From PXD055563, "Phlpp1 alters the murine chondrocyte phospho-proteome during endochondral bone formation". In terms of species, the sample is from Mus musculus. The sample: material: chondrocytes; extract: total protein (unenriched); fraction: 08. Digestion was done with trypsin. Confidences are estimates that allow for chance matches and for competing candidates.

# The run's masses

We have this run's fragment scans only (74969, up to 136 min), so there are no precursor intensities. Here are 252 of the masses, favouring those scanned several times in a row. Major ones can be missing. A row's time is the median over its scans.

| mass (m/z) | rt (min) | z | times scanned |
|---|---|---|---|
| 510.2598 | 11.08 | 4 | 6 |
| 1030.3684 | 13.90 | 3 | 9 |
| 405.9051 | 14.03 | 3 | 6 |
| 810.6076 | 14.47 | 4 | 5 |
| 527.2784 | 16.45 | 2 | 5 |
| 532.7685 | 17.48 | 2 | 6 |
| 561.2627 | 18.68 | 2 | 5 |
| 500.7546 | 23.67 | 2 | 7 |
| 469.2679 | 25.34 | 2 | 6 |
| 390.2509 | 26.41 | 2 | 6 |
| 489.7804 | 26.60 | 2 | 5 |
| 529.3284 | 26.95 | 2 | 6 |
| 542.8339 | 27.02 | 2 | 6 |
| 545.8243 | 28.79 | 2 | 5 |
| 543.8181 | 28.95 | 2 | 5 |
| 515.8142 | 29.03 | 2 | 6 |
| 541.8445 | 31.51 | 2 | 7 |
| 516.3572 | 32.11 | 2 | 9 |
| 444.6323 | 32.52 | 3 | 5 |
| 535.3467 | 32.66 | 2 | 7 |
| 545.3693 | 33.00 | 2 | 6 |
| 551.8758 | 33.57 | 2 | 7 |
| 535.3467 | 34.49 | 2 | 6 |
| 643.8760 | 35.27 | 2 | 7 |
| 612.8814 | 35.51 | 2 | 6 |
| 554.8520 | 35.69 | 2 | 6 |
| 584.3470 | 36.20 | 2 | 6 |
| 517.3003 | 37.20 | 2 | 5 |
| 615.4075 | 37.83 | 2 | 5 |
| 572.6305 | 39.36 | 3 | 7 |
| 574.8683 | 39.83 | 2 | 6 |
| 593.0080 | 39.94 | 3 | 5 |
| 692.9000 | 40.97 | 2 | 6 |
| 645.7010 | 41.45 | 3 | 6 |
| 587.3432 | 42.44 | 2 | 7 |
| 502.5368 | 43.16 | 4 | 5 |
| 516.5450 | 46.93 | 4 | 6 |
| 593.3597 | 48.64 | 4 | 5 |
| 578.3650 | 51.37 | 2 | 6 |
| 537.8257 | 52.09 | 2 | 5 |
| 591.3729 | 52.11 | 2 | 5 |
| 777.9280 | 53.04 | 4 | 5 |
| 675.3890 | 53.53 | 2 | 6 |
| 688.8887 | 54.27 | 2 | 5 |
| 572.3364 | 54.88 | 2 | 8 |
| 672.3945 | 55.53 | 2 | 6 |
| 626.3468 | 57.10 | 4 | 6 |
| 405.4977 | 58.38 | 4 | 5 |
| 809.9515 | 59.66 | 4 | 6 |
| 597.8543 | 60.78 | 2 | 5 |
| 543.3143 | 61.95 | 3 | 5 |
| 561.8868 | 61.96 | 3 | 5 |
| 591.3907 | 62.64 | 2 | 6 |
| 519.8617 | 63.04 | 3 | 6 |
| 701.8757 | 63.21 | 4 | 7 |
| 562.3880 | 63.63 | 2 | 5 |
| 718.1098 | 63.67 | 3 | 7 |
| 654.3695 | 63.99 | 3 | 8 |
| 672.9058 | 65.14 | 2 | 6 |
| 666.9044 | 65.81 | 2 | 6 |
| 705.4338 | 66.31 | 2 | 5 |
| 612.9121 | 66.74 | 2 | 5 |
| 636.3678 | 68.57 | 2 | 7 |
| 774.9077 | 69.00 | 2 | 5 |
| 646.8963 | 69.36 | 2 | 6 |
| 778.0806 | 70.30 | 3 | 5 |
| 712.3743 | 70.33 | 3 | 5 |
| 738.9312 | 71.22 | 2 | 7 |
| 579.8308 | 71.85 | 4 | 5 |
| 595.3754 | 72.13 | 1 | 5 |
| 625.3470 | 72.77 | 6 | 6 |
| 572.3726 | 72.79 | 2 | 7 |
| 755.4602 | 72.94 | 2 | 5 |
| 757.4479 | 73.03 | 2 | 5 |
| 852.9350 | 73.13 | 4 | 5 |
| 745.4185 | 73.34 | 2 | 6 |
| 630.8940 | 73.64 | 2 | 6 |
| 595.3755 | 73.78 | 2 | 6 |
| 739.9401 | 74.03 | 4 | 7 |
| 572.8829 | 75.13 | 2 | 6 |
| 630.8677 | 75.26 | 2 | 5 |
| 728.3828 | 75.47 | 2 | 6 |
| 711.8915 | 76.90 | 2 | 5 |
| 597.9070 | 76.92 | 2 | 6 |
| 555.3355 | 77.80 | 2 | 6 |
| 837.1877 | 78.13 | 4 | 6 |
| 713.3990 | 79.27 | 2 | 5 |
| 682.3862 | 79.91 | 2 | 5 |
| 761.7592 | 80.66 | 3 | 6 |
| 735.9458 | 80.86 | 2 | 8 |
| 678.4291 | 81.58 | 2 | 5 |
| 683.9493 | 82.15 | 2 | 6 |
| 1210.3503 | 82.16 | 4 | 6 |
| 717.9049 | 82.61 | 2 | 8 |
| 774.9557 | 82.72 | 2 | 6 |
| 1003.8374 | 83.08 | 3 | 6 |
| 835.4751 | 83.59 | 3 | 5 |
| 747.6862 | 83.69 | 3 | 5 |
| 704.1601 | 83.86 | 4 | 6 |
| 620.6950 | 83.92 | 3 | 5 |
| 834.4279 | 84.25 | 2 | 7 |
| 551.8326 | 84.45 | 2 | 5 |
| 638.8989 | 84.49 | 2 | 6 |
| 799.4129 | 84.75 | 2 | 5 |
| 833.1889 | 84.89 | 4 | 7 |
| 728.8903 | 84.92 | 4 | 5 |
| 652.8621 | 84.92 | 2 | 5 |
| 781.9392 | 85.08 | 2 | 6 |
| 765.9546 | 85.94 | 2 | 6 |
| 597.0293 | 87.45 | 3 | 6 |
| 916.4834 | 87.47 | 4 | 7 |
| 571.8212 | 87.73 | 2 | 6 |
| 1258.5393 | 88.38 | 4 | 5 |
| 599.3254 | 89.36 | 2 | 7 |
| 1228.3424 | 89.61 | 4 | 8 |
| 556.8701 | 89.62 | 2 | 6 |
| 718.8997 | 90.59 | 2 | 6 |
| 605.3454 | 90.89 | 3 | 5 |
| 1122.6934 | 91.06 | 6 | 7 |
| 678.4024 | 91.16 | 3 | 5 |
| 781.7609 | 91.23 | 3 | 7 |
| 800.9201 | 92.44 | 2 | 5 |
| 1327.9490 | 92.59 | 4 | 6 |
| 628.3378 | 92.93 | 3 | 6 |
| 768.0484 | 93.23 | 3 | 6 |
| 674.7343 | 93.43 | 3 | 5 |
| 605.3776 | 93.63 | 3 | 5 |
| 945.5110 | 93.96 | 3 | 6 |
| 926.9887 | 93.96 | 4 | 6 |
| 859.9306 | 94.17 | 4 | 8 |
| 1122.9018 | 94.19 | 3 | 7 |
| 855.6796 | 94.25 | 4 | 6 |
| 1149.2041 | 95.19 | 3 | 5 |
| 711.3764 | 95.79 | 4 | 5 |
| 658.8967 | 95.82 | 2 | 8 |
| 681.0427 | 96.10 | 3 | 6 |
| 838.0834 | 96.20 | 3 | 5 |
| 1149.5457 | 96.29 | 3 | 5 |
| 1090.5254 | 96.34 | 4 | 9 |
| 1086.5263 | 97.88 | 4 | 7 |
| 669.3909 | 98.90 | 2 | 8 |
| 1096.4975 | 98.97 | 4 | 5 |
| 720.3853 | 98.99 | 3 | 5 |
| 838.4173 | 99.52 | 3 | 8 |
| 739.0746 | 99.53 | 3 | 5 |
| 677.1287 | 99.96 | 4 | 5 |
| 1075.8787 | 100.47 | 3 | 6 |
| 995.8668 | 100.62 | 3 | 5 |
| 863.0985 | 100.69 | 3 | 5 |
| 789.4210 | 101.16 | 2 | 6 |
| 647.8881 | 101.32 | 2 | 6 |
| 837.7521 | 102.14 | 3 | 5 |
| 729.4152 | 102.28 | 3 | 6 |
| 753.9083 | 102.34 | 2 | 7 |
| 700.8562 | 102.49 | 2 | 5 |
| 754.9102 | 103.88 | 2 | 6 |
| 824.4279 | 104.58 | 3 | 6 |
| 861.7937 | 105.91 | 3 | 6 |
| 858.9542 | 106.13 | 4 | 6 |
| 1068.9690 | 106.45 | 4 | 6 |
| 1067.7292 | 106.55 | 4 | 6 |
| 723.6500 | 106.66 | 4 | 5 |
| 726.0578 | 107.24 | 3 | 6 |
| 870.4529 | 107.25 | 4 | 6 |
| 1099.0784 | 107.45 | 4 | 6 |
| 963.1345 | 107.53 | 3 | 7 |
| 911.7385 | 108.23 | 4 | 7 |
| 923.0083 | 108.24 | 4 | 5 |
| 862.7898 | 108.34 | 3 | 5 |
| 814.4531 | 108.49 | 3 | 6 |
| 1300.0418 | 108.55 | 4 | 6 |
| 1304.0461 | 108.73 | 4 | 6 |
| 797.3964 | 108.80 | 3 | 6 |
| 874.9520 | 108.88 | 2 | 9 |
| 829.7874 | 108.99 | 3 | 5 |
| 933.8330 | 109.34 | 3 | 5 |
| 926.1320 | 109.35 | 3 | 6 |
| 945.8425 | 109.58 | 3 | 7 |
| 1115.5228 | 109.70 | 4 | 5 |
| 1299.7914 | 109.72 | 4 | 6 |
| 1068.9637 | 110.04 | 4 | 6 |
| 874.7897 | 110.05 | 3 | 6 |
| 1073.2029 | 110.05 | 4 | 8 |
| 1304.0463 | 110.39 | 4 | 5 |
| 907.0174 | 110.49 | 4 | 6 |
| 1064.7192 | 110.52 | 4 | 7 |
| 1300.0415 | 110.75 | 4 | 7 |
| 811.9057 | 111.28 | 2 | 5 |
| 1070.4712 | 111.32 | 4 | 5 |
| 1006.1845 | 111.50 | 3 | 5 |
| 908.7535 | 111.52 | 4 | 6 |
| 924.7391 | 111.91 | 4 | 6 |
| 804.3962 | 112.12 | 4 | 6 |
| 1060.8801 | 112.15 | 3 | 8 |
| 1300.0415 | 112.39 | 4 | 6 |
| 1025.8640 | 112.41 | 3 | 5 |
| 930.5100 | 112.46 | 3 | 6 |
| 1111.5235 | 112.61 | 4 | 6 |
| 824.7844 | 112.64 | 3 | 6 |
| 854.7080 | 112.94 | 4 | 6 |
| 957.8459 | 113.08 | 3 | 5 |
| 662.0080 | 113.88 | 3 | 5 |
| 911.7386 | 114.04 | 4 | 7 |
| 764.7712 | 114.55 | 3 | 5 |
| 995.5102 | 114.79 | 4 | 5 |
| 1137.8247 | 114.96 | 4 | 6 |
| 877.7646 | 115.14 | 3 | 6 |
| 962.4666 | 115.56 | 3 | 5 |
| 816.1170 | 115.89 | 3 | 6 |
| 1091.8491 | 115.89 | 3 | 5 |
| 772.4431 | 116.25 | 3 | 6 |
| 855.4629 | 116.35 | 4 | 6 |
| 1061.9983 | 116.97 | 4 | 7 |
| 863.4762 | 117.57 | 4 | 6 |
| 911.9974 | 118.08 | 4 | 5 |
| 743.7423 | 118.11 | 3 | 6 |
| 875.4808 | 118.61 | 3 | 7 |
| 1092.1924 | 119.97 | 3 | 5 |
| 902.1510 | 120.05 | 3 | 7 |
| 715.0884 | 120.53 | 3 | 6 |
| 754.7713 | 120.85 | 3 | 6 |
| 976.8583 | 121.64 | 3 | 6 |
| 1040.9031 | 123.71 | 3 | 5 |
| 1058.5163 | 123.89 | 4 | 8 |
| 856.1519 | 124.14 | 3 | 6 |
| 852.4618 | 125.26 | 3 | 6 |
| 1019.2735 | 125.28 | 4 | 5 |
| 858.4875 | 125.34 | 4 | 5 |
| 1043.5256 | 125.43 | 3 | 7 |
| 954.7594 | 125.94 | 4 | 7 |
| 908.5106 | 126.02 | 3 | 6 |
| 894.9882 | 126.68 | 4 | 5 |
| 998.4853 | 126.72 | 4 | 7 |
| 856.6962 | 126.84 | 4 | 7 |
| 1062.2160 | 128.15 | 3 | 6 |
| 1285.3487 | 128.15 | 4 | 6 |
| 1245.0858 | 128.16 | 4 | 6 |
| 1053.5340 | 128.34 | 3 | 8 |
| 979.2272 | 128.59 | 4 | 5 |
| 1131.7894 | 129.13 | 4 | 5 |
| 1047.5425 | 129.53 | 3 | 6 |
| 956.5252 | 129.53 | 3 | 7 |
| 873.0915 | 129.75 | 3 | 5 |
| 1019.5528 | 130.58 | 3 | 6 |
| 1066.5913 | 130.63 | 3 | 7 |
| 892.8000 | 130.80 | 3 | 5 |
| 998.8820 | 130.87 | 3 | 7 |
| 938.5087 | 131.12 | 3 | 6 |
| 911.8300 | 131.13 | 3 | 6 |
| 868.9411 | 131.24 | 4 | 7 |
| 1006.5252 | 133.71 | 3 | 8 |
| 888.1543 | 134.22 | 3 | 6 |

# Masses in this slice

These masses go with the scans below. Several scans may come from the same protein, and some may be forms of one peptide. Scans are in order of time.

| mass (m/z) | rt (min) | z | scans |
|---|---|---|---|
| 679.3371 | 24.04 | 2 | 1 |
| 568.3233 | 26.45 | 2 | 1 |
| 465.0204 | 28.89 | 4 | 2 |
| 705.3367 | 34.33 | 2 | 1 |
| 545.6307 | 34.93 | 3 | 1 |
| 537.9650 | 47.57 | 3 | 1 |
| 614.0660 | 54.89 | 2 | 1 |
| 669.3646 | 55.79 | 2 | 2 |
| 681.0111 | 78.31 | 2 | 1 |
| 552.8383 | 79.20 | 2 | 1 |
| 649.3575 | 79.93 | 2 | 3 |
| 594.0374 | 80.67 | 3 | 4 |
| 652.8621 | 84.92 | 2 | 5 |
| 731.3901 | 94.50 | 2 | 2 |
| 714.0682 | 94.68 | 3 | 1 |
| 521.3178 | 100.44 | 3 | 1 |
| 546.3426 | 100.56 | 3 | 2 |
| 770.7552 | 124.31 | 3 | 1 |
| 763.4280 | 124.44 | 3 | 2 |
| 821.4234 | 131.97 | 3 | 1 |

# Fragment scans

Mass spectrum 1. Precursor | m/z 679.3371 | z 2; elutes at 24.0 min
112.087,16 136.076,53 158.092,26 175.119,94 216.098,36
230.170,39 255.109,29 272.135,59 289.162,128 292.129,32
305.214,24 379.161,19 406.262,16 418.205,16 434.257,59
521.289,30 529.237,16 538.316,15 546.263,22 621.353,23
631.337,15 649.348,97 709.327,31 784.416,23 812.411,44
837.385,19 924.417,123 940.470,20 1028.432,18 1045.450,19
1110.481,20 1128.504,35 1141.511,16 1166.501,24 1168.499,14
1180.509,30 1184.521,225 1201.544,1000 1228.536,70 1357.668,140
Proposed peptide: [TMTpro]-ESQYQENR
Assignment confidence: 0.99
Runners-up: nothing close
Protein: DISP complex protein LRCH3 (Lrch3, Q8BVU0)
Marked peaks:
112.087,16[immonium R-NH3] 136.076,53[immonium Y] 158.092,26[y1-NH3] 175.119,94[y1] 216.098,36[unassigned]
230.170,39[unassigned] 255.109,29[unassigned] 272.135,59[y2-NH3] 289.162,128[y2] 292.129,32[unassigned]
305.214,24[tag ion] 379.161,19[int. SQY] 406.262,16[a1] 418.205,16[y3] 434.257,59[b1]
521.289,30[b2] 529.237,16[y4-NH3] 538.316,15[unassigned] 546.263,22[y4] 621.353,23[a3]
631.337,15[b3-H2O] 649.348,97[b3] 709.327,31[y5] 784.416,23[a4] 812.411,44[b4]
837.385,19[y6] 924.417,123[y7] 940.470,20[b5] 1028.432,18[unassigned] 1045.450,19[unassigned]
1110.481,20[unassigned] 1128.504,35[unassigned] 1141.511,16[unassigned] 1166.501,24[unassigned] 1168.499,14[unassigned]
1180.509,30[unassigned] 1184.521,225[unassigned] 1201.544,1000[unassigned] 1228.536,70[unassigned] 1357.668,140[p]

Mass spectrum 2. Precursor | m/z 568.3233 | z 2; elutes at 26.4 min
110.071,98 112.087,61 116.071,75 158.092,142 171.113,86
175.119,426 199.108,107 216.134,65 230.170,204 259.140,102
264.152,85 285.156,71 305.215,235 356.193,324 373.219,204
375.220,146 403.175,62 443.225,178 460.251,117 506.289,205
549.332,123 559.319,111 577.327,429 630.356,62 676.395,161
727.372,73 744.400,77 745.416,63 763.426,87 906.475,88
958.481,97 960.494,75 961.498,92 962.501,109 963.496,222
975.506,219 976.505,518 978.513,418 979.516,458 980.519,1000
Proposed peptide: [TMTpro]-SNAVSPTR
Assignment confidence: 0.99
Runners-up: nothing close
Protein: La-related protein 4 (Larp4, Q8BWW4)
Marked peaks:
110.071,98[unassigned] 112.087,61[immonium R-NH3] 116.071,75[unassigned] 158.092,142[y1-NH3] 171.113,86[unassigned]
175.119,426[y1] 199.108,107[unassigned] 216.134,65[unassigned] 230.170,204[unassigned] 259.140,102[y2-NH3]
264.152,85[unassigned] 285.156,71[int. NAV] 305.215,235[tag ion] 356.193,324[y3-NH3] 373.219,204[y3]
375.220,146[unassigned] 403.175,62[unassigned] 443.225,178[y4-NH3] 460.251,117[y4] 506.289,205[b2]
549.332,123[a3] 559.319,111[y5] 577.327,429[b3] 630.356,62[y6] 676.395,161[b4]
727.372,73[y7-NH3] 744.400,77[y7] 745.416,63[b5-H2O] 763.426,87[b5] 906.475,88[unassigned]
958.481,97[unassigned] 960.494,75[unassigned] 961.498,92[unassigned] 962.501,109[unassigned] 963.496,222[unassigned]
975.506,219[unassigned] 976.505,518[unassigned] 978.513,418[unassigned] 979.516,458[unassigned] 980.519,1000[unassigned]

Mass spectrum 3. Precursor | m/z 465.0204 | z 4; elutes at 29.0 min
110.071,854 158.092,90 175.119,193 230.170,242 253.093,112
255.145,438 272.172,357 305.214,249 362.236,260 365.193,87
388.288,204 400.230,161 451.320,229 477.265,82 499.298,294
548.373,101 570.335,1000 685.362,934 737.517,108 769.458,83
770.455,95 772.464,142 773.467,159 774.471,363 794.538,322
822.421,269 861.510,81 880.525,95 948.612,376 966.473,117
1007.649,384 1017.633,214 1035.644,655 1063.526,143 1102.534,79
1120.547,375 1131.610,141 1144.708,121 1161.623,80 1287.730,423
Proposed peptide: [TMTpro]-K[TMTpro]GPGSHDAVQPR
Assignment confidence: 0.99
Runners-up: nothing close
Protein: RalBP1-associated Eps domain-containing protein 1 (Reps1, O54916)
Marked peaks:
110.071,854[immonium H] 158.092,90[y1-NH3] 175.119,193[y1] 230.170,242[unassigned] 253.093,112[int. HD]
255.145,438[y2-NH3] 272.172,357[y2] 305.214,249[tag ion] 362.236,260[unassigned] 365.193,87[unassigned]
388.288,204[unassigned] 400.230,161[y3] 451.320,229[unassigned] 477.265,82[unassigned] 499.298,294[y4]
548.373,101[unassigned] 570.335,1000[y5] 685.362,934[y6] 737.517,108[b1] 769.458,83[unassigned]
770.455,95[unassigned] 772.464,142[unassigned] 773.467,159[unassigned] 774.471,363[unassigned] 794.538,322[b2]
822.421,269[y7] 861.510,81[unassigned] 880.525,95[unassigned] 948.612,376[b4] 966.473,117[y9]
1007.649,384[a5] 1017.633,214[b5-H2O] 1035.644,655[b5] 1063.526,143[y10] 1102.534,79[y11-H2O]
1120.547,375[y11] 1131.610,141[unassigned] 1144.708,121[unassigned] 1161.623,80[unassigned] 1287.730,423[b7]

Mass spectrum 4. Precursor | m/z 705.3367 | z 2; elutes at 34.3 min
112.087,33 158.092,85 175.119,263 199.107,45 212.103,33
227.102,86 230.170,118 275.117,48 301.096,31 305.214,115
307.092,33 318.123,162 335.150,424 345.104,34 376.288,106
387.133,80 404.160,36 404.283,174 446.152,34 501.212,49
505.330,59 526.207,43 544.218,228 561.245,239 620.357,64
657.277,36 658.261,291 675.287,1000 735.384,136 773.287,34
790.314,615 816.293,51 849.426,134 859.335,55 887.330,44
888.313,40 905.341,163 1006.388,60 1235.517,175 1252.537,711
Proposed peptide: [TMTpro]-VTN[Deamidated]DNPEC[Carbamidomethyl]R
Assignment confidence: 0.99
Runners-up: nothing close
Protein: CCN family member 1 (Ccn1, P18406)
Marked peaks:
112.087,33[immonium R-NH3] 158.092,85[y1-NH3] 175.119,263[y1] 199.107,45[int. PE-CO] 212.103,33[int. NP]
227.102,86[int. PE] 230.170,118[unassigned] 275.117,48[unassigned] 301.096,31[unassigned] 305.214,115[tag ion]
307.092,33[unassigned] 318.123,162[y2-NH3] 335.150,424[y2] 345.104,34[int. N[Deamidated]DN] 376.288,106[a1]
387.133,80[int. PEC[Carbamidomethyl]] 404.160,36[unassigned] 404.283,174[b1] 446.152,34[int. TN[Deamidated]DN] 501.212,49[unassigned]
505.330,59[b2] 526.207,43[unassigned] 544.218,228[y4-NH3] 561.245,239[y4] 620.357,64[b3]
657.277,36[y5-H2O] 658.261,291[y5-NH3] 675.287,1000[y5] 735.384,136[b4] 773.287,34[y6-NH3]
790.314,615[y6] 816.293,51[unassigned] 849.426,134[b5] 859.335,55[unassigned] 887.330,44[y7-H2O]
888.313,40[y7-NH3] 905.341,163[y7] 1006.388,60[y8] 1235.517,175[unassigned] 1252.537,711[unassigned]

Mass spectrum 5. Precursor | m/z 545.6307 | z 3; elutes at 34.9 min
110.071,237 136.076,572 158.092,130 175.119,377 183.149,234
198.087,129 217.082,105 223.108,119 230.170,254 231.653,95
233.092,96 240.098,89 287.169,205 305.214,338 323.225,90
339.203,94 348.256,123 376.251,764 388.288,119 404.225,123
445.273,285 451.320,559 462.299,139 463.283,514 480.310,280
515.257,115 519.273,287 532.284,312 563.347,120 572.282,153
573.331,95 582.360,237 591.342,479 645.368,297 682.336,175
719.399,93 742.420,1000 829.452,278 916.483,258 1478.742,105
Proposed peptide: [TMTpro]-ASQQSSPIQTQR
Assignment confidence: 0.99
Runners-up: nothing close
Protein: CTD small phosphatase-like protein 2 (Ctdspl2, Q8BG15)
Marked peaks:
110.071,237[unassigned] 136.076,572[unassigned] 158.092,130[y1-NH3] 175.119,377[y1] 183.149,234[unassigned]
198.087,129[unassigned] 217.082,105[unassigned] 223.108,119[unassigned] 230.170,254[unassigned] 231.653,95[unassigned]
233.092,96[unassigned] 240.098,89[unassigned] 287.169,205[unassigned] 305.214,338[tag ion] 323.225,90[unassigned]
339.203,94[int. PIQ] 348.256,123[a1] 376.251,764[b1] 388.288,119[unassigned] 404.225,123[y3]
445.273,285[b2-H2O] 451.320,559[unassigned] 462.299,139[unassigned] 463.283,514[b2] 480.310,280[unassigned]
515.257,115[y4-NH3] 519.273,287[unassigned] 532.284,312[y4] 563.347,120[a3] 572.282,153[unassigned]
573.331,95[b3-H2O] 582.360,237[unassigned] 591.342,479[b3] 645.368,297[y5] 682.336,175[unassigned]
719.399,93[b4] 742.420,1000[y6] 829.452,278[y7] 916.483,258[y8] 1478.742,105[unassigned]

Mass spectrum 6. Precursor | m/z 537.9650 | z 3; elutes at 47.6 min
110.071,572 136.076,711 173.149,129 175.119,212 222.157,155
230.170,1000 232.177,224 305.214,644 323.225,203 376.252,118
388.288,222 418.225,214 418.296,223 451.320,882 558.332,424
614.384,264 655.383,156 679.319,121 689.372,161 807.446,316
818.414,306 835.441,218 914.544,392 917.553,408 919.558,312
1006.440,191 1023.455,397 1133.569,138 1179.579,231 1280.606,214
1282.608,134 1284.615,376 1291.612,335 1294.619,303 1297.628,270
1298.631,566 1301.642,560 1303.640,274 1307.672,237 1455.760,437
Proposed peptide: [TMTpro]-RNMEYYK[TMTpro]
Assignment confidence: 0.98
Runners-up: nothing close
Protein: Cartilage-associated protein (Crtap, Q9CYD3)
Marked peaks:
110.071,572[unassigned] 136.076,711[immonium Y] 173.149,129[unassigned] 175.119,212[unassigned] 222.157,155[unassigned]
230.170,1000[unassigned] 232.177,224[unassigned] 305.214,644[tag ion] 323.225,203[unassigned] 376.252,118[unassigned]
388.288,222[unassigned] 418.225,214[b4^2] 418.296,223[unassigned] 451.320,882[y1] 558.332,424[b2-NH3]
614.384,264[y2] 655.383,156[unassigned] 679.319,121[unassigned] 689.372,161[b3-NH3] 807.446,316[a4]
818.414,306[b4-NH3] 835.441,218[b4] 914.544,392[unassigned] 917.553,408[unassigned] 919.558,312[unassigned]
1006.440,191[unassigned] 1023.455,397[unassigned] 1133.569,138[y6-H2O] 1179.579,231[unassigned] 1280.606,214[unassigned]
1282.608,134[unassigned] 1284.615,376[unassigned] 1291.612,335[unassigned] 1294.619,303[unassigned] 1297.628,270[unassigned]
1298.631,566[unassigned] 1301.642,560[unassigned] 1303.640,274[unassigned] 1307.672,237[unassigned] 1455.760,437[unassigned]

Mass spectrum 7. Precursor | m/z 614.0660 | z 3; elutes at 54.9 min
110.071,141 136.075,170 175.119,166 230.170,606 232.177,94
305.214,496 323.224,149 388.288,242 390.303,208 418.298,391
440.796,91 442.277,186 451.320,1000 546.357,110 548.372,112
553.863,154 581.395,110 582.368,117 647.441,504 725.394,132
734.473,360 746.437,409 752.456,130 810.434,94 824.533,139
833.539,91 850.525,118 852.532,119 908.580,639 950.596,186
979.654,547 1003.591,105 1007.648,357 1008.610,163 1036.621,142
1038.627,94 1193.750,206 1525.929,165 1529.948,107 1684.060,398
Proposed peptide: [TMTpro]-K[TMTpro]GNVVSPVK[TMTpro]
Assignment confidence: 0.99
Runners-up: nothing close
Protein: Pro-cathepsin H (Ctsh, P49935)
Marked peaks:
110.071,141[unassigned] 136.075,170[unassigned] 175.119,166[unassigned] 230.170,606[unassigned] 232.177,94[unassigned]
305.214,496[tag ion] 323.224,149[unassigned] 388.288,242[unassigned] 390.303,208[unassigned] 418.298,391[unassigned]
440.796,91[unassigned] 442.277,186[unassigned] 451.320,1000[y1] 546.357,110[unassigned] 548.372,112[unassigned]
553.863,154[b5^2] 581.395,110[unassigned] 582.368,117[unassigned] 647.441,504[y3] 725.394,132[unassigned]
734.473,360[y4] 746.437,409[unassigned] 752.456,130[unassigned] 810.434,94[unassigned] 824.533,139[unassigned]
833.539,91[y5] 850.525,118[unassigned] 852.532,119[unassigned] 908.580,639[b3] 950.596,186[unassigned]
979.654,547[a4] 1003.591,105[unassigned] 1007.648,357[b4] 1008.610,163[unassigned] 1036.621,142[unassigned]
1038.627,94[unassigned] 1193.750,206[b6] 1525.929,165[unassigned] 1529.948,107[unassigned] 1684.060,398[unassigned]

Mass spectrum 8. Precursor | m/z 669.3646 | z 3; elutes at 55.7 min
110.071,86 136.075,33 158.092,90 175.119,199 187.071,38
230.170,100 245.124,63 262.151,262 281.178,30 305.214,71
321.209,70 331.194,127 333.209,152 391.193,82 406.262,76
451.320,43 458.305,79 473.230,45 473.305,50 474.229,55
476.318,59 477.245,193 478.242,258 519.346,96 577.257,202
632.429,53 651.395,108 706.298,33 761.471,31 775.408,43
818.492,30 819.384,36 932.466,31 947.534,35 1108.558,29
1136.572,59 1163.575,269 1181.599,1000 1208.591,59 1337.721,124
Proposed peptide: unidentified
Some peaks fit a peptide that may have been co-isolated: [TMTpro]-TLLEGEESR, 2+, precursor 669.36. Ions: y1 175.119; y2 262.151; y3 391.193; b2 519.346; y5 577.257; b3 632.429; y6 706.298; b4 761.471; b5 818.492; y7 819.384; y8 932.466; b6 947.534

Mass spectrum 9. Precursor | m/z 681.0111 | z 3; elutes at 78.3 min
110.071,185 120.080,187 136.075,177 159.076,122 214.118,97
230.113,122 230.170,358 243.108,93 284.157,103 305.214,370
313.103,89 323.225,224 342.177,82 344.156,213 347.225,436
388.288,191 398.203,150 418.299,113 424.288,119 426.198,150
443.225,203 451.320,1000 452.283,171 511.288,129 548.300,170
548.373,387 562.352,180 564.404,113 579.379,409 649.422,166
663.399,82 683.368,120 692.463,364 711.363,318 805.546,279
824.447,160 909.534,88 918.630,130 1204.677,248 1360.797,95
Proposed peptide: [TMTpro]-ENYLFNC[Carbamidomethyl]SC[Carbamidomethyl]PK[TMTpro] via the M+1 peak
Assignment confidence: 0.99
Runners-up: nothing close
Protein: Protein-lysine N-trimethyltransferase SMYD5 (Smyd5, Q3TYX3)
Marked peaks:
110.071,185[unassigned] 120.080,187[immonium F] 136.075,177[immonium Y] 159.076,122[unassigned] 214.118,97[unassigned]
230.113,122[unassigned] 230.170,358[unassigned] 243.108,93[unassigned] 284.157,103[unassigned] 305.214,370[tag ion]
313.103,89[unassigned] 323.225,224[unassigned] 342.177,82[unassigned] 344.156,213[unassigned] 347.225,436[unassigned]
388.288,191[unassigned] 398.203,150[unassigned] 418.299,113[unassigned] 424.288,119[unassigned] 426.198,150[unassigned]
443.225,203[unassigned] 451.320,1000[y1] 452.283,171[unassigned] 511.288,129[unassigned] 548.300,170[b2]
548.373,387[y2] 562.352,180[unassigned] 564.404,113[unassigned] 579.379,409[unassigned] 649.422,166[unassigned]
663.399,82[unassigned] 683.368,120[a3] 692.463,364[unassigned] 711.363,318[b3] 805.546,279[unassigned]
824.447,160[b4] 909.534,88[unassigned] 918.630,130[unassigned] 1204.677,248[unassigned] 1360.797,95[unassigned]

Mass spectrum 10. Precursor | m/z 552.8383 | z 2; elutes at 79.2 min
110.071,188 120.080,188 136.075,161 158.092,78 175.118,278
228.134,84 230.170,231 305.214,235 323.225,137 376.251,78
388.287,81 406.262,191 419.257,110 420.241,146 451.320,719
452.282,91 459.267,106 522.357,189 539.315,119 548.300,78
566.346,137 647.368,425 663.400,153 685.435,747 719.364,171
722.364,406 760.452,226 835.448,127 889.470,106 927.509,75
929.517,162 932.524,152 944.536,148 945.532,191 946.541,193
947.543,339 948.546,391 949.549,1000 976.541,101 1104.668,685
Proposed peptide: [TMTpro]-DLNILGR
Assignment confidence: 0.75
Runners-up: [TMTpro]-DQLVLGR, probability 0.15
The evidence is split between these peptides.
Protein: CTD small phosphatase-like protein 2 (Ctdspl2, Q8BG15), if the peptide is right
Marked peaks under the best match:
110.071,188[unassigned] 120.080,188[unassigned] 136.075,161[unassigned] 158.092,78[y1-NH3] 175.118,278[y1]
228.134,84[unassigned] 230.170,231[unassigned] 305.214,235[tag ion] 323.225,137[unassigned] 376.251,78[unassigned]
388.287,81[unassigned] 406.262,191[unassigned] 419.257,110[unassigned] 420.241,146[b1] 451.320,719[unassigned]
452.282,91[unassigned] 459.267,106[unassigned] 522.357,189[unassigned] 539.315,119[unassigned] 548.300,78[unassigned]
566.346,137[unassigned] 647.368,425[b3] 663.400,153[unassigned] 685.435,747[y6] 719.364,171[unassigned]
722.364,406[unassigned] 760.452,226[b4] 835.448,127[unassigned] 889.470,106[unassigned] 927.509,75[unassigned]
929.517,162[unassigned] 932.524,152[unassigned] 944.536,148[unassigned] 945.532,191[unassigned] 946.541,193[unassigned]
947.543,339[unassigned] 948.546,391[unassigned] 949.549,1000[unassigned] 976.541,101[unassigned] 1104.668,685[p]

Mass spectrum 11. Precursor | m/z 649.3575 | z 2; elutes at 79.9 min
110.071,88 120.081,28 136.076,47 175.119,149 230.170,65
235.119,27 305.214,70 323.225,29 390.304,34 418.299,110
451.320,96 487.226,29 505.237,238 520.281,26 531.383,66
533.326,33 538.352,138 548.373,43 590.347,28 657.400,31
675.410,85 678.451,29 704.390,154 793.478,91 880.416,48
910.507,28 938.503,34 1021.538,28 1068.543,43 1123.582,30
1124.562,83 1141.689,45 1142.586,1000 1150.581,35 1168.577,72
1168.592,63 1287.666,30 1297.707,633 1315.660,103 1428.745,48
Proposed peptide: [TMTpro]-LLFDQSDR
Assignment confidence: 0.98
Runners-up: nothing close
Protein: Cartilage-associated protein (Crtap, Q9CYD3)
Marked peaks:
110.071,88[unassigned] 120.081,28[immonium F] 136.076,47[unassigned] 175.119,149[y1] 230.170,65[unassigned]
235.119,27[unassigned] 305.214,70[tag ion] 323.225,29[unassigned] 390.304,34[a1] 418.299,110[b1]
451.320,96[unassigned] 487.226,29[y4-H2O] 505.237,238[y4] 520.281,26[unassigned] 531.383,66[b2]
533.326,33[unassigned] 538.352,138[unassigned] 548.373,43[unassigned] 590.347,28[unassigned] 657.400,31[unassigned]
675.410,85[unassigned] 678.451,29[b3] 704.390,154[unassigned] 793.478,91[b4] 880.416,48[y7]
910.507,28[unassigned] 938.503,34[unassigned] 1021.538,28[unassigned] 1068.543,43[unassigned] 1123.582,30[unassigned]
1124.562,83[unassigned] 1141.689,45[unassigned] 1142.586,1000[unassigned] 1150.581,35[unassigned] 1168.577,72[unassigned]
1168.592,63[unassigned] 1287.666,30[unassigned] 1297.707,633[p] 1315.660,103[unassigned] 1428.745,48[unassigned]

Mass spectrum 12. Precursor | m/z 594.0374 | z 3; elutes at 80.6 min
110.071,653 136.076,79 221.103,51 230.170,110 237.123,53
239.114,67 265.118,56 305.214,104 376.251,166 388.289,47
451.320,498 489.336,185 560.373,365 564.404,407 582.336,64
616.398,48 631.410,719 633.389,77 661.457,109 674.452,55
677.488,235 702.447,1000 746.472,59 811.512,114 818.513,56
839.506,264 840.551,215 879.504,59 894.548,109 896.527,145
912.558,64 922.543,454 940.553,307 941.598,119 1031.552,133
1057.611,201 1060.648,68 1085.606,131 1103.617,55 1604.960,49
Proposed peptide: [TMTpro]-AIAAAHTYLLK[TMTpro]
Assignment confidence: 0.99
Runners-up: nothing close
Protein: Cartilage-associated protein (Crtap, Q9CYD3)
Marked peaks:
110.071,653[immonium H] 136.076,79[immonium Y] 221.103,51[int. HT-H2O] 230.170,110[unassigned] 237.123,53[int. TY-CO]
239.114,67[int. HT] 265.118,56[int. TY] 305.214,104[tag ion] 376.251,166[b1] 388.289,47[unassigned]
451.320,498[y1] 489.336,185[b2] 560.373,365[b3] 564.404,407[y2] 582.336,64[unassigned]
616.398,48[unassigned] 631.410,719[b4] 633.389,77[unassigned] 661.457,109[unassigned] 674.452,55[a5]
677.488,235[y3] 702.447,1000[b5] 746.472,59[unassigned] 811.512,114[a6] 818.513,56[unassigned]
839.506,264[b6] 840.551,215[y4] 879.504,59[unassigned] 894.548,109[unassigned] 896.527,145[unassigned]
912.558,64[a7] 922.543,454[b7-H2O] 940.553,307[b7] 941.598,119[y5] 1031.552,133[unassigned]
1057.611,201[unassigned] 1060.648,68[y6-H2O] 1085.606,131[b8-H2O] 1103.617,55[b8] 1604.960,49[unassigned]

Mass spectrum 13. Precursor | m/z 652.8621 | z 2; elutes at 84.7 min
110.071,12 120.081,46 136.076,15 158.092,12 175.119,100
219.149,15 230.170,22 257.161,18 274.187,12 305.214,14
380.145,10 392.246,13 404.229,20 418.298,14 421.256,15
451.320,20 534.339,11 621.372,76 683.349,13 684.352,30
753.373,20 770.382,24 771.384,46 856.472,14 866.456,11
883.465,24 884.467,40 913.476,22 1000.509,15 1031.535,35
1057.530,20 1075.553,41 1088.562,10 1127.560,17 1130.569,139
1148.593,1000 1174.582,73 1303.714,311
Proposed peptide: [TMTpro]-SYESLFVR
Assignment confidence: 0.99
Runners-up: nothing close
Protein: Cartilage-associated protein (Crtap, Q9CYD3)
Marked peaks:
110.071,12[unassigned] 120.081,46[immonium F] 136.076,15[immonium Y] 158.092,12[y1-NH3] 175.119,100[y1]
219.149,15[unassigned] 230.170,22[unassigned] 257.161,18[y2-NH3] 274.187,12[y2] 305.214,14[tag ion]
380.145,10[int. YES] 392.246,13[b1] 404.229,20[y3-NH3] 418.298,14[unassigned] 421.256,15[y3]
451.320,20[unassigned] 534.339,11[y4] 621.372,76[y5] 683.349,13[unassigned] 684.352,30[b3]
753.373,20[b4-H2O] 770.382,24[unassigned] 771.384,46[b4] 856.472,14[a5] 866.456,11[b5-H2O]
883.465,24[unassigned] 884.467,40[b5] 913.476,22[y7] 1000.509,15[unassigned] 1031.535,35[b6]
1057.530,20[unassigned] 1075.553,41[unassigned] 1088.562,10[unassigned] 1127.560,17[unassigned] 1130.569,139[unassigned]
1148.593,1000[unassigned] 1174.582,73[unassigned] 1303.714,311[unassigned]

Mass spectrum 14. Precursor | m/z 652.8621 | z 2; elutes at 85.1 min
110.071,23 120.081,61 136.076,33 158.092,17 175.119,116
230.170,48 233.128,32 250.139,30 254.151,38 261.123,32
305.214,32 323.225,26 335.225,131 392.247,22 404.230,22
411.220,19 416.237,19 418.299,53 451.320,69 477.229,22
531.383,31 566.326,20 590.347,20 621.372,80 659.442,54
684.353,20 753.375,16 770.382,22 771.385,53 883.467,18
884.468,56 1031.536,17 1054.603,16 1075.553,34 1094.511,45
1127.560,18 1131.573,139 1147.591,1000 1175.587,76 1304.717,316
The same precursor as scan 13 and at about the same time. The peaks in common include that scan's b1, b3, b4, b5, b6, y1 and y5.
Proposed peptide: [TMTpro]-SYESLFVR
Assignment confidence: 0.99
Runners-up: nothing close
Protein: Cartilage-associated protein (Crtap, Q9CYD3)
Marked peaks:
110.071,23[unassigned] 120.081,61[immonium F] 136.076,33[immonium Y] 158.092,17[y1-NH3] 175.119,116[y1]
230.170,48[unassigned] 233.128,32[unassigned] 250.139,30[unassigned] 254.151,38[unassigned] 261.123,32[unassigned]
305.214,32[tag ion] 323.225,26[unassigned] 335.225,131[unassigned] 392.247,22[b1] 404.230,22[y3-NH3]
411.220,19[unassigned] 416.237,19[unassigned] 418.299,53[unassigned] 451.320,69[unassigned] 477.229,22[unassigned]
531.383,31[unassigned] 566.326,20[unassigned] 590.347,20[unassigned] 621.372,80[y5] 659.442,54[unassigned]
684.353,20[b3] 753.375,16[b4-H2O] 770.382,22[unassigned] 771.385,53[b4] 883.467,18[unassigned]
884.468,56[b5] 1031.536,17[b6] 1054.603,16[unassigned] 1075.553,34[unassigned] 1094.511,45[unassigned]
1127.560,18[unassigned] 1131.573,139[unassigned] 1147.591,1000[unassigned] 1175.587,76[unassigned] 1304.717,316[p]

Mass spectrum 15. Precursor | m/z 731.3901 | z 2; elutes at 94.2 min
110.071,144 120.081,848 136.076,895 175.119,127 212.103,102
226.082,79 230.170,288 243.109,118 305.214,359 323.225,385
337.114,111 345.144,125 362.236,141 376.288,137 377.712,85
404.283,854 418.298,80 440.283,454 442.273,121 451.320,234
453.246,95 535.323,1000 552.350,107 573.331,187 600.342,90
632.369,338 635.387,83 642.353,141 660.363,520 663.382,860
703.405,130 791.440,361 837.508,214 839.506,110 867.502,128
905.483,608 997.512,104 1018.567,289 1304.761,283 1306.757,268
Proposed peptide: [TMTpro]-VMQQNLVYY
Assignment confidence: 0.99
Runners-up: nothing close
Protein: Cartilage-associated protein (Crtap, Q9CYD3) (or a close relative)
Marked peaks:
110.071,144[unassigned] 120.081,848[unassigned] 136.076,895[immonium Y] 175.119,127[unassigned] 212.103,102[unassigned]
226.082,79[unassigned] 230.170,288[unassigned] 243.109,118[int. QN] 305.214,359[tag ion] 323.225,385[unassigned]
337.114,111[unassigned] 345.144,125[y2] 362.236,141[unassigned] 376.288,137[a1] 377.712,85[unassigned]
404.283,854[b1] 418.298,80[unassigned] 440.283,454[unassigned] 442.273,121[unassigned] 451.320,234[unassigned]
453.246,95[unassigned] 535.323,1000[b2] 552.350,107[unassigned] 573.331,187[unassigned] 600.342,90[unassigned]
632.369,338[unassigned] 635.387,83[a3] 642.353,141[unassigned] 660.363,520[unassigned] 663.382,860[b3]
703.405,130[unassigned] 791.440,361[b4] 837.508,214[unassigned] 839.506,110[unassigned] 867.502,128[unassigned]
905.483,608[b5] 997.512,104[unassigned] 1018.567,289[b6] 1304.761,283[unassigned] 1306.757,268[unassigned]

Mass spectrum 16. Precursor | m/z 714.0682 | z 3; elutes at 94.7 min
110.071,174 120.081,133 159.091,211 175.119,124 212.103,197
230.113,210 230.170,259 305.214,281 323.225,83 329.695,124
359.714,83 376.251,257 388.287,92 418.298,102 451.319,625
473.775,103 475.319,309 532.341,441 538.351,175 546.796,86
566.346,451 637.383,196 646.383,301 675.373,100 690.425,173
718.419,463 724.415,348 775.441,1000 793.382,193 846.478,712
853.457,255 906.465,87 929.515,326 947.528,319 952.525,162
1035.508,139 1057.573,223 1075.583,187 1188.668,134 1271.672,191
Proposed peptide: [TMTpro]-AVGWGATQLVESADK[TMTpro]
Assignment confidence: 0.99
Runners-up: nothing close
Protein: Huntingtin-interacting protein 1-related protein (Hip1r, Q9JKY5)
Marked peaks:
110.071,174[unassigned] 120.081,133[unassigned] 159.091,211[immonium W] 175.119,124[unassigned] 212.103,197[int. TQ-H2O]
230.113,210[int. TQ] 230.170,259[unassigned] 305.214,281[tag ion] 323.225,83[unassigned] 329.695,124[unassigned]
359.714,83[unassigned] 376.251,257[b1] 388.287,92[unassigned] 418.298,102[unassigned] 451.319,625[y1]
473.775,103[unassigned] 475.319,309[b2] 532.341,441[b3] 538.351,175[unassigned] 546.796,86[unassigned]
566.346,451[y2] 637.383,196[y3] 646.383,301[unassigned] 675.373,100[unassigned] 690.425,173[a4]
718.419,463[b4] 724.415,348[y4] 775.441,1000[b5] 793.382,193[unassigned] 846.478,712[b6]
853.457,255[y5] 906.465,87[unassigned] 929.515,326[b7-H2O] 947.528,319[b7] 952.525,162[y6]
1035.508,139[unassigned] 1057.573,223[b8-H2O] 1075.583,187[b8] 1188.668,134[b9] 1271.672,191[unassigned]

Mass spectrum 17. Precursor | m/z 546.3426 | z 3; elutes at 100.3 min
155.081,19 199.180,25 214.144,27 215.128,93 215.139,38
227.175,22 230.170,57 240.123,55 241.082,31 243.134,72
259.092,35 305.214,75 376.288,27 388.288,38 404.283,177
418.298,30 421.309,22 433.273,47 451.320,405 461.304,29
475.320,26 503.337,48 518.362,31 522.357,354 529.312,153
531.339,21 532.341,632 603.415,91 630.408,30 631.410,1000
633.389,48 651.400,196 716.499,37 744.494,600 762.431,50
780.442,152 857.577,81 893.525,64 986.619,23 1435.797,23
Proposed peptide: [TMTpro]-VQVLLEEAK[TMTpro]
Assignment confidence: 0.99
Runners-up: nothing close
Protein: Cysteine--tRNA ligase, cytoplasmic (Cars1, Q9ER72)
Marked peaks:
155.081,19[unassigned] 199.180,25[int. LL-CO] 214.144,27[unassigned] 215.128,93[unassigned] 215.139,38[int. LE-CO]
227.175,22[int. LL] 230.170,57[unassigned] 240.123,55[unassigned] 241.082,31[int. EE-H2O] 243.134,72[int. LE]
259.092,35[int. EE] 305.214,75[tag ion] 376.288,27[a1] 388.288,38[unassigned] 404.283,177[b1]
418.298,30[unassigned] 421.309,22[unassigned] 433.273,47[unassigned] 451.320,405[y1] 461.304,29[unassigned]
475.320,26[unassigned] 503.337,48[unassigned] 518.362,31[unassigned] 522.357,354[y2] 529.312,153[unassigned]
531.339,21[unassigned] 532.341,632[b2] 603.415,91[a3] 630.408,30[unassigned] 631.410,1000[b3]
633.389,48[y3-H2O] 651.400,196[y3] 716.499,37[a4] 744.494,600[b4] 762.431,50[y4-H2O]
780.442,152[y4] 857.577,81[b5] 893.525,64[y5] 986.619,23[b6] 1435.797,23[unassigned]

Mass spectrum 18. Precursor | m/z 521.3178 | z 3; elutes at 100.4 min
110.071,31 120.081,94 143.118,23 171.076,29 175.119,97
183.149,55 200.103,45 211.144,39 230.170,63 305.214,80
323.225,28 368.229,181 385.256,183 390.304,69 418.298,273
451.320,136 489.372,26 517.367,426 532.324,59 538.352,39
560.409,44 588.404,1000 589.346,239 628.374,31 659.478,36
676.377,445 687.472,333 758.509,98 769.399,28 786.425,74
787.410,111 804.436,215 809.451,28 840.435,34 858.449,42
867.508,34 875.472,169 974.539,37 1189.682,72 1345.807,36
Proposed peptide: [TMTpro]-LVAVAQSGFPLR
Assignment confidence: 0.99
Runners-up: nothing close
Protein: RalBP1-associated Eps domain-containing protein 1 (Reps1, O54916)
Marked peaks:
110.071,31[unassigned] 120.081,94[immonium F] 143.118,23[unassigned] 171.076,29[unassigned] 175.119,97[y1]
183.149,55[int. PL-CO] 200.103,45[int. AQ] 211.144,39[int. PL] 230.170,63[unassigned] 305.214,80[tag ion]
323.225,28[unassigned] 368.229,181[y3-NH3] 385.256,183[y3] 390.304,69[a1] 418.298,273[b1]
451.320,136[unassigned] 489.372,26[a2] 517.367,426[b2] 532.324,59[y4] 538.352,39[unassigned]
560.409,44[a3] 588.404,1000[b3] 589.346,239[y5] 628.374,31[unassigned] 659.478,36[a4]
676.377,445[y6] 687.472,333[b4] 758.509,98[b5] 769.399,28[unassigned] 786.425,74[y7-H2O]
787.410,111[y7-NH3] 804.436,215[y7] 809.451,28[unassigned] 840.435,34[unassigned] 858.449,42[y8-NH3]
867.508,34[unassigned] 875.472,169[y8] 974.539,37[y9] 1189.682,72[unassigned] 1345.807,36[unassigned]

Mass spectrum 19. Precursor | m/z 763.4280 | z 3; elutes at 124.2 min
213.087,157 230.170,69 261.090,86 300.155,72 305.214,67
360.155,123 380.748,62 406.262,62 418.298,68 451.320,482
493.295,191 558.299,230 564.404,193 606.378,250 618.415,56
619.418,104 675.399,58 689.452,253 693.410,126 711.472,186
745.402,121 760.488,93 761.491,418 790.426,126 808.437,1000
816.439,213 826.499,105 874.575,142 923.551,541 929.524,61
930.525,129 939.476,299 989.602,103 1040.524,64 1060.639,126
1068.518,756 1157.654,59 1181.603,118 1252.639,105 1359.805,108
Proposed peptide: [TMTpro]-TSISDMELALPDFLK[TMTpro]
Assignment confidence: 0.99
Runners-up: nothing close
Protein: Cartilage-associated protein (Crtap, Q9CYD3)
Marked peaks:
213.087,157[int. PD] 230.170,69[unassigned] 261.090,86[int. ME] 300.155,72[unassigned] 305.214,67[tag ion]
360.155,123[int. PDF] 380.748,62[unassigned] 406.262,62[b1] 418.298,68[unassigned] 451.320,482[y1]
493.295,191[b2] 558.299,230[unassigned] 564.404,193[y2] 606.378,250[b3] 618.415,56[unassigned]
619.418,104[unassigned] 675.399,58[y9^2] 689.452,253[unassigned] 693.410,126[b4] 711.472,186[y3]
745.402,121[unassigned] 760.488,93[unassigned] 761.491,418[unassigned] 790.426,126[b5-H2O] 808.437,1000[b5]
816.439,213[unassigned] 826.499,105[y4] 874.575,142[unassigned] 923.551,541[y5] 929.524,61[unassigned]
930.525,129[unassigned] 939.476,299[b6] 989.602,103[unassigned] 1040.524,64[a7] 1060.639,126[unassigned]
1068.518,756[b7] 1157.654,59[unassigned] 1181.603,118[b8] 1252.639,105[b9] 1359.805,108[unassigned]
Apparently also in the isolation window: [TMTpro]-ITVAALDAANLLASVPASQR, 3+, precursor 762.44. Ions: y5 558.299; b3 618.415; b4 689.452; b5 760.488

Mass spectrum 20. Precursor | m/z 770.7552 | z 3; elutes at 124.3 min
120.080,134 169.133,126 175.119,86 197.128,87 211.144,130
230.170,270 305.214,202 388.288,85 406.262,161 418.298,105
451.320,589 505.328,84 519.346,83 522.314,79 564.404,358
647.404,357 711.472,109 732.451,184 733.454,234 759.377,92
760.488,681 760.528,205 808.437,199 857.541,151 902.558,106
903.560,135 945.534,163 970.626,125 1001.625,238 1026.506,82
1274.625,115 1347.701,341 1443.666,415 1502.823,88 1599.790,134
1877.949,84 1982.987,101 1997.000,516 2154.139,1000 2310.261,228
Proposed peptide: [TMTpro]-TSISDMELALPDFLK[TMTpro] + a sodium ion in place of a proton (+21.982 Da) (site open)
Assignment confidence: 0.40
Runners-up: nothing close
Protein: Cartilage-associated protein (Crtap, Q9CYD3), if the peptide is right
Marked peaks:
120.080,134[immonium F] 169.133,126[unassigned] 175.119,86[unassigned] 197.128,87[unassigned] 211.144,130[unassigned]
230.170,270[unassigned] 305.214,202[tag ion] 388.288,85[unassigned] 406.262,161[b1] 418.298,105[unassigned]
451.320,589[y1] 505.328,84[unassigned] 519.346,83[unassigned] 522.314,79[unassigned] 564.404,358[y2]
647.404,357[unassigned] 711.472,109[y3] 732.451,184[unassigned] 733.454,234[unassigned] 759.377,92[unassigned]
760.488,681[unassigned] 760.528,205[unassigned] 808.437,199[b5] 857.541,151[unassigned] 902.558,106[unassigned]
903.560,135[unassigned] 945.534,163[y5] 970.626,125[unassigned] 1001.625,238[unassigned] 1026.506,82[unassigned]
1274.625,115[unassigned] 1347.701,341[unassigned] 1443.666,415[unassigned] 1502.823,88[y10] 1599.790,134[b12]
1877.949,84[unassigned] 1982.987,101[unassigned] 1997.000,516[unassigned] 2154.139,1000[unassigned] 2310.261,228[p]

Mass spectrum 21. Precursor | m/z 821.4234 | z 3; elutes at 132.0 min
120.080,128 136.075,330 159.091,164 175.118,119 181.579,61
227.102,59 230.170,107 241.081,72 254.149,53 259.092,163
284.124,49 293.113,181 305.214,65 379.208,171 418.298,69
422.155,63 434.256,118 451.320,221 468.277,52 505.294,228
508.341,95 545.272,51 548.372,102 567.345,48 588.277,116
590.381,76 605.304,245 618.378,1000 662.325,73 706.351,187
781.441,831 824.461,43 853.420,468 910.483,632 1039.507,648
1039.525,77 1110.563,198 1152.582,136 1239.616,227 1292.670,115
Proposed peptide: [TMTpro]-EALYEEALSLWFTPEGFR
Assignment confidence: 0.99
Runners-up: nothing close
Protein: Protein-lysine N-trimethyltransferase SMYD5 (Smyd5, Q3TYX3)
Marked peaks:
120.080,128[immonium F] 136.075,330[immonium Y] 159.091,164[immonium W] 175.118,119[y1] 181.579,61[unassigned]
227.102,59[int. PE] 230.170,107[unassigned] 241.081,72[int. EE-H2O] 254.149,53[unassigned] 259.092,163[int. EE]
284.124,49[int. PEG] 293.113,181[int. YE] 305.214,65[tag ion] 379.208,171[y3] 418.298,69[unassigned]
422.155,63[int. YEE] 434.256,118[b1] 451.320,221[unassigned] 468.277,52[unassigned] 505.294,228[b2]
508.341,95[unassigned] 545.272,51[unassigned] 548.372,102[unassigned] 567.345,48[unassigned] 588.277,116[y5-NH3]
590.381,76[a3] 605.304,245[y5] 618.378,1000[b3] 662.325,73[unassigned] 706.351,187[y6]
781.441,831[b4] 824.461,43[unassigned] 853.420,468[y7] 910.483,632[b5] 1039.507,648[y8]
1039.525,77[b6] 1110.563,198[b7] 1152.582,136[y9] 1239.616,227[y10] 1292.670,115[b9-H2O]

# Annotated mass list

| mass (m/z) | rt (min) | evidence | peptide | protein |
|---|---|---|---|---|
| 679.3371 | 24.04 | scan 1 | [TMTpro]-ESQYQENR | Lrch3 |
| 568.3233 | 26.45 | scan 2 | [TMTpro]-SNAVSPTR | Larp4 |
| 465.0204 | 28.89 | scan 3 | [TMTpro]-K[TMTpro]GPGSHDAVQPR | Reps1 |
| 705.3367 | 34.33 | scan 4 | [TMTpro]-VTN[Deamidated]DNPEC[Carbamidomethyl]R | Ccn1 |
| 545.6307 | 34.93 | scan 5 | [TMTpro]-ASQQSSPIQTQR | Ctdspl2 |
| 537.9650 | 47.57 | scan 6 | [TMTpro]-RNMEYYK[TMTpro] | Crtap |
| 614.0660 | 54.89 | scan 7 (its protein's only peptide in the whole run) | [TMTpro]-K[TMTpro]GNVVSPVK[TMTpro] | Ctsh (rests on one peptide) |
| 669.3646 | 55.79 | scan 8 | unassigned | - |
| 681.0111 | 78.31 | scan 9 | [TMTpro]-ENYLFNC[Carbamidomethyl]SC[Carbamidomethyl]PK[TMTpro] via the M+1 peak | Smyd5 |
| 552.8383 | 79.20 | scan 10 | [TMTpro]-DLNILGR (uncertain) | Ctdspl2, if the peptide is right |
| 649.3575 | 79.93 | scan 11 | [TMTpro]-LLFDQSDR | Crtap |
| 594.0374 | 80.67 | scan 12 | [TMTpro]-AIAAAHTYLLK[TMTpro] | Crtap |
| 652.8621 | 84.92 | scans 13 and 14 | [TMTpro]-SYESLFVR | Crtap |
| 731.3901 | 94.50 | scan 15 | [TMTpro]-VMQQNLVYY | Crtap (or a close relative) |
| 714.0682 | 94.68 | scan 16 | [TMTpro]-AVGWGATQLVESADK[TMTpro] | Hip1r |
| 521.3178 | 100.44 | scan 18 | [TMTpro]-LVAVAQSGFPLR | Reps1 |
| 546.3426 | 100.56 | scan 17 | [TMTpro]-VQVLLEEAK[TMTpro] | Cars1 |
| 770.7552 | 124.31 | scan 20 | [TMTpro]-TSISDMELALPDFLK[TMTpro] plus a sodium ion in place of a proton (+21.982 Da), site not determined (only a guess) | Crtap, if the peptide is right |
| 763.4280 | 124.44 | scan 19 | [TMTpro]-TSISDMELALPDFLK[TMTpro] | Crtap |
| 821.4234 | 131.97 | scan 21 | [TMTpro]-EALYEEALSLWFTPEGFR | Smyd5 |

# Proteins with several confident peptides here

- Scans 3 and 18: 2 peptides of RalBP1-associated Eps domain-containing protein 1 (Reps1, O54916). These scans cover residues 75-86 and 141-152 of its 795 residues.
- Scans 6, 11, 12, 13, 14, 15 and 19: 6 peptides of Cartilage-associated protein (Crtap, Q9CYD3). These scans cover residues 163-173, 182-188, 204-211, 223-237 and 321-337 of its 400 residues. 1 of the peptides could also come from a close relative. Scan 20 may belong here too.
- Scans 9 and 21: 2 peptides of Protein-lysine N-trimethyltransferase SMYD5 (Smyd5, Q3TYX3). These scans cover residues 225-242 and 369-379 of its 416 residues.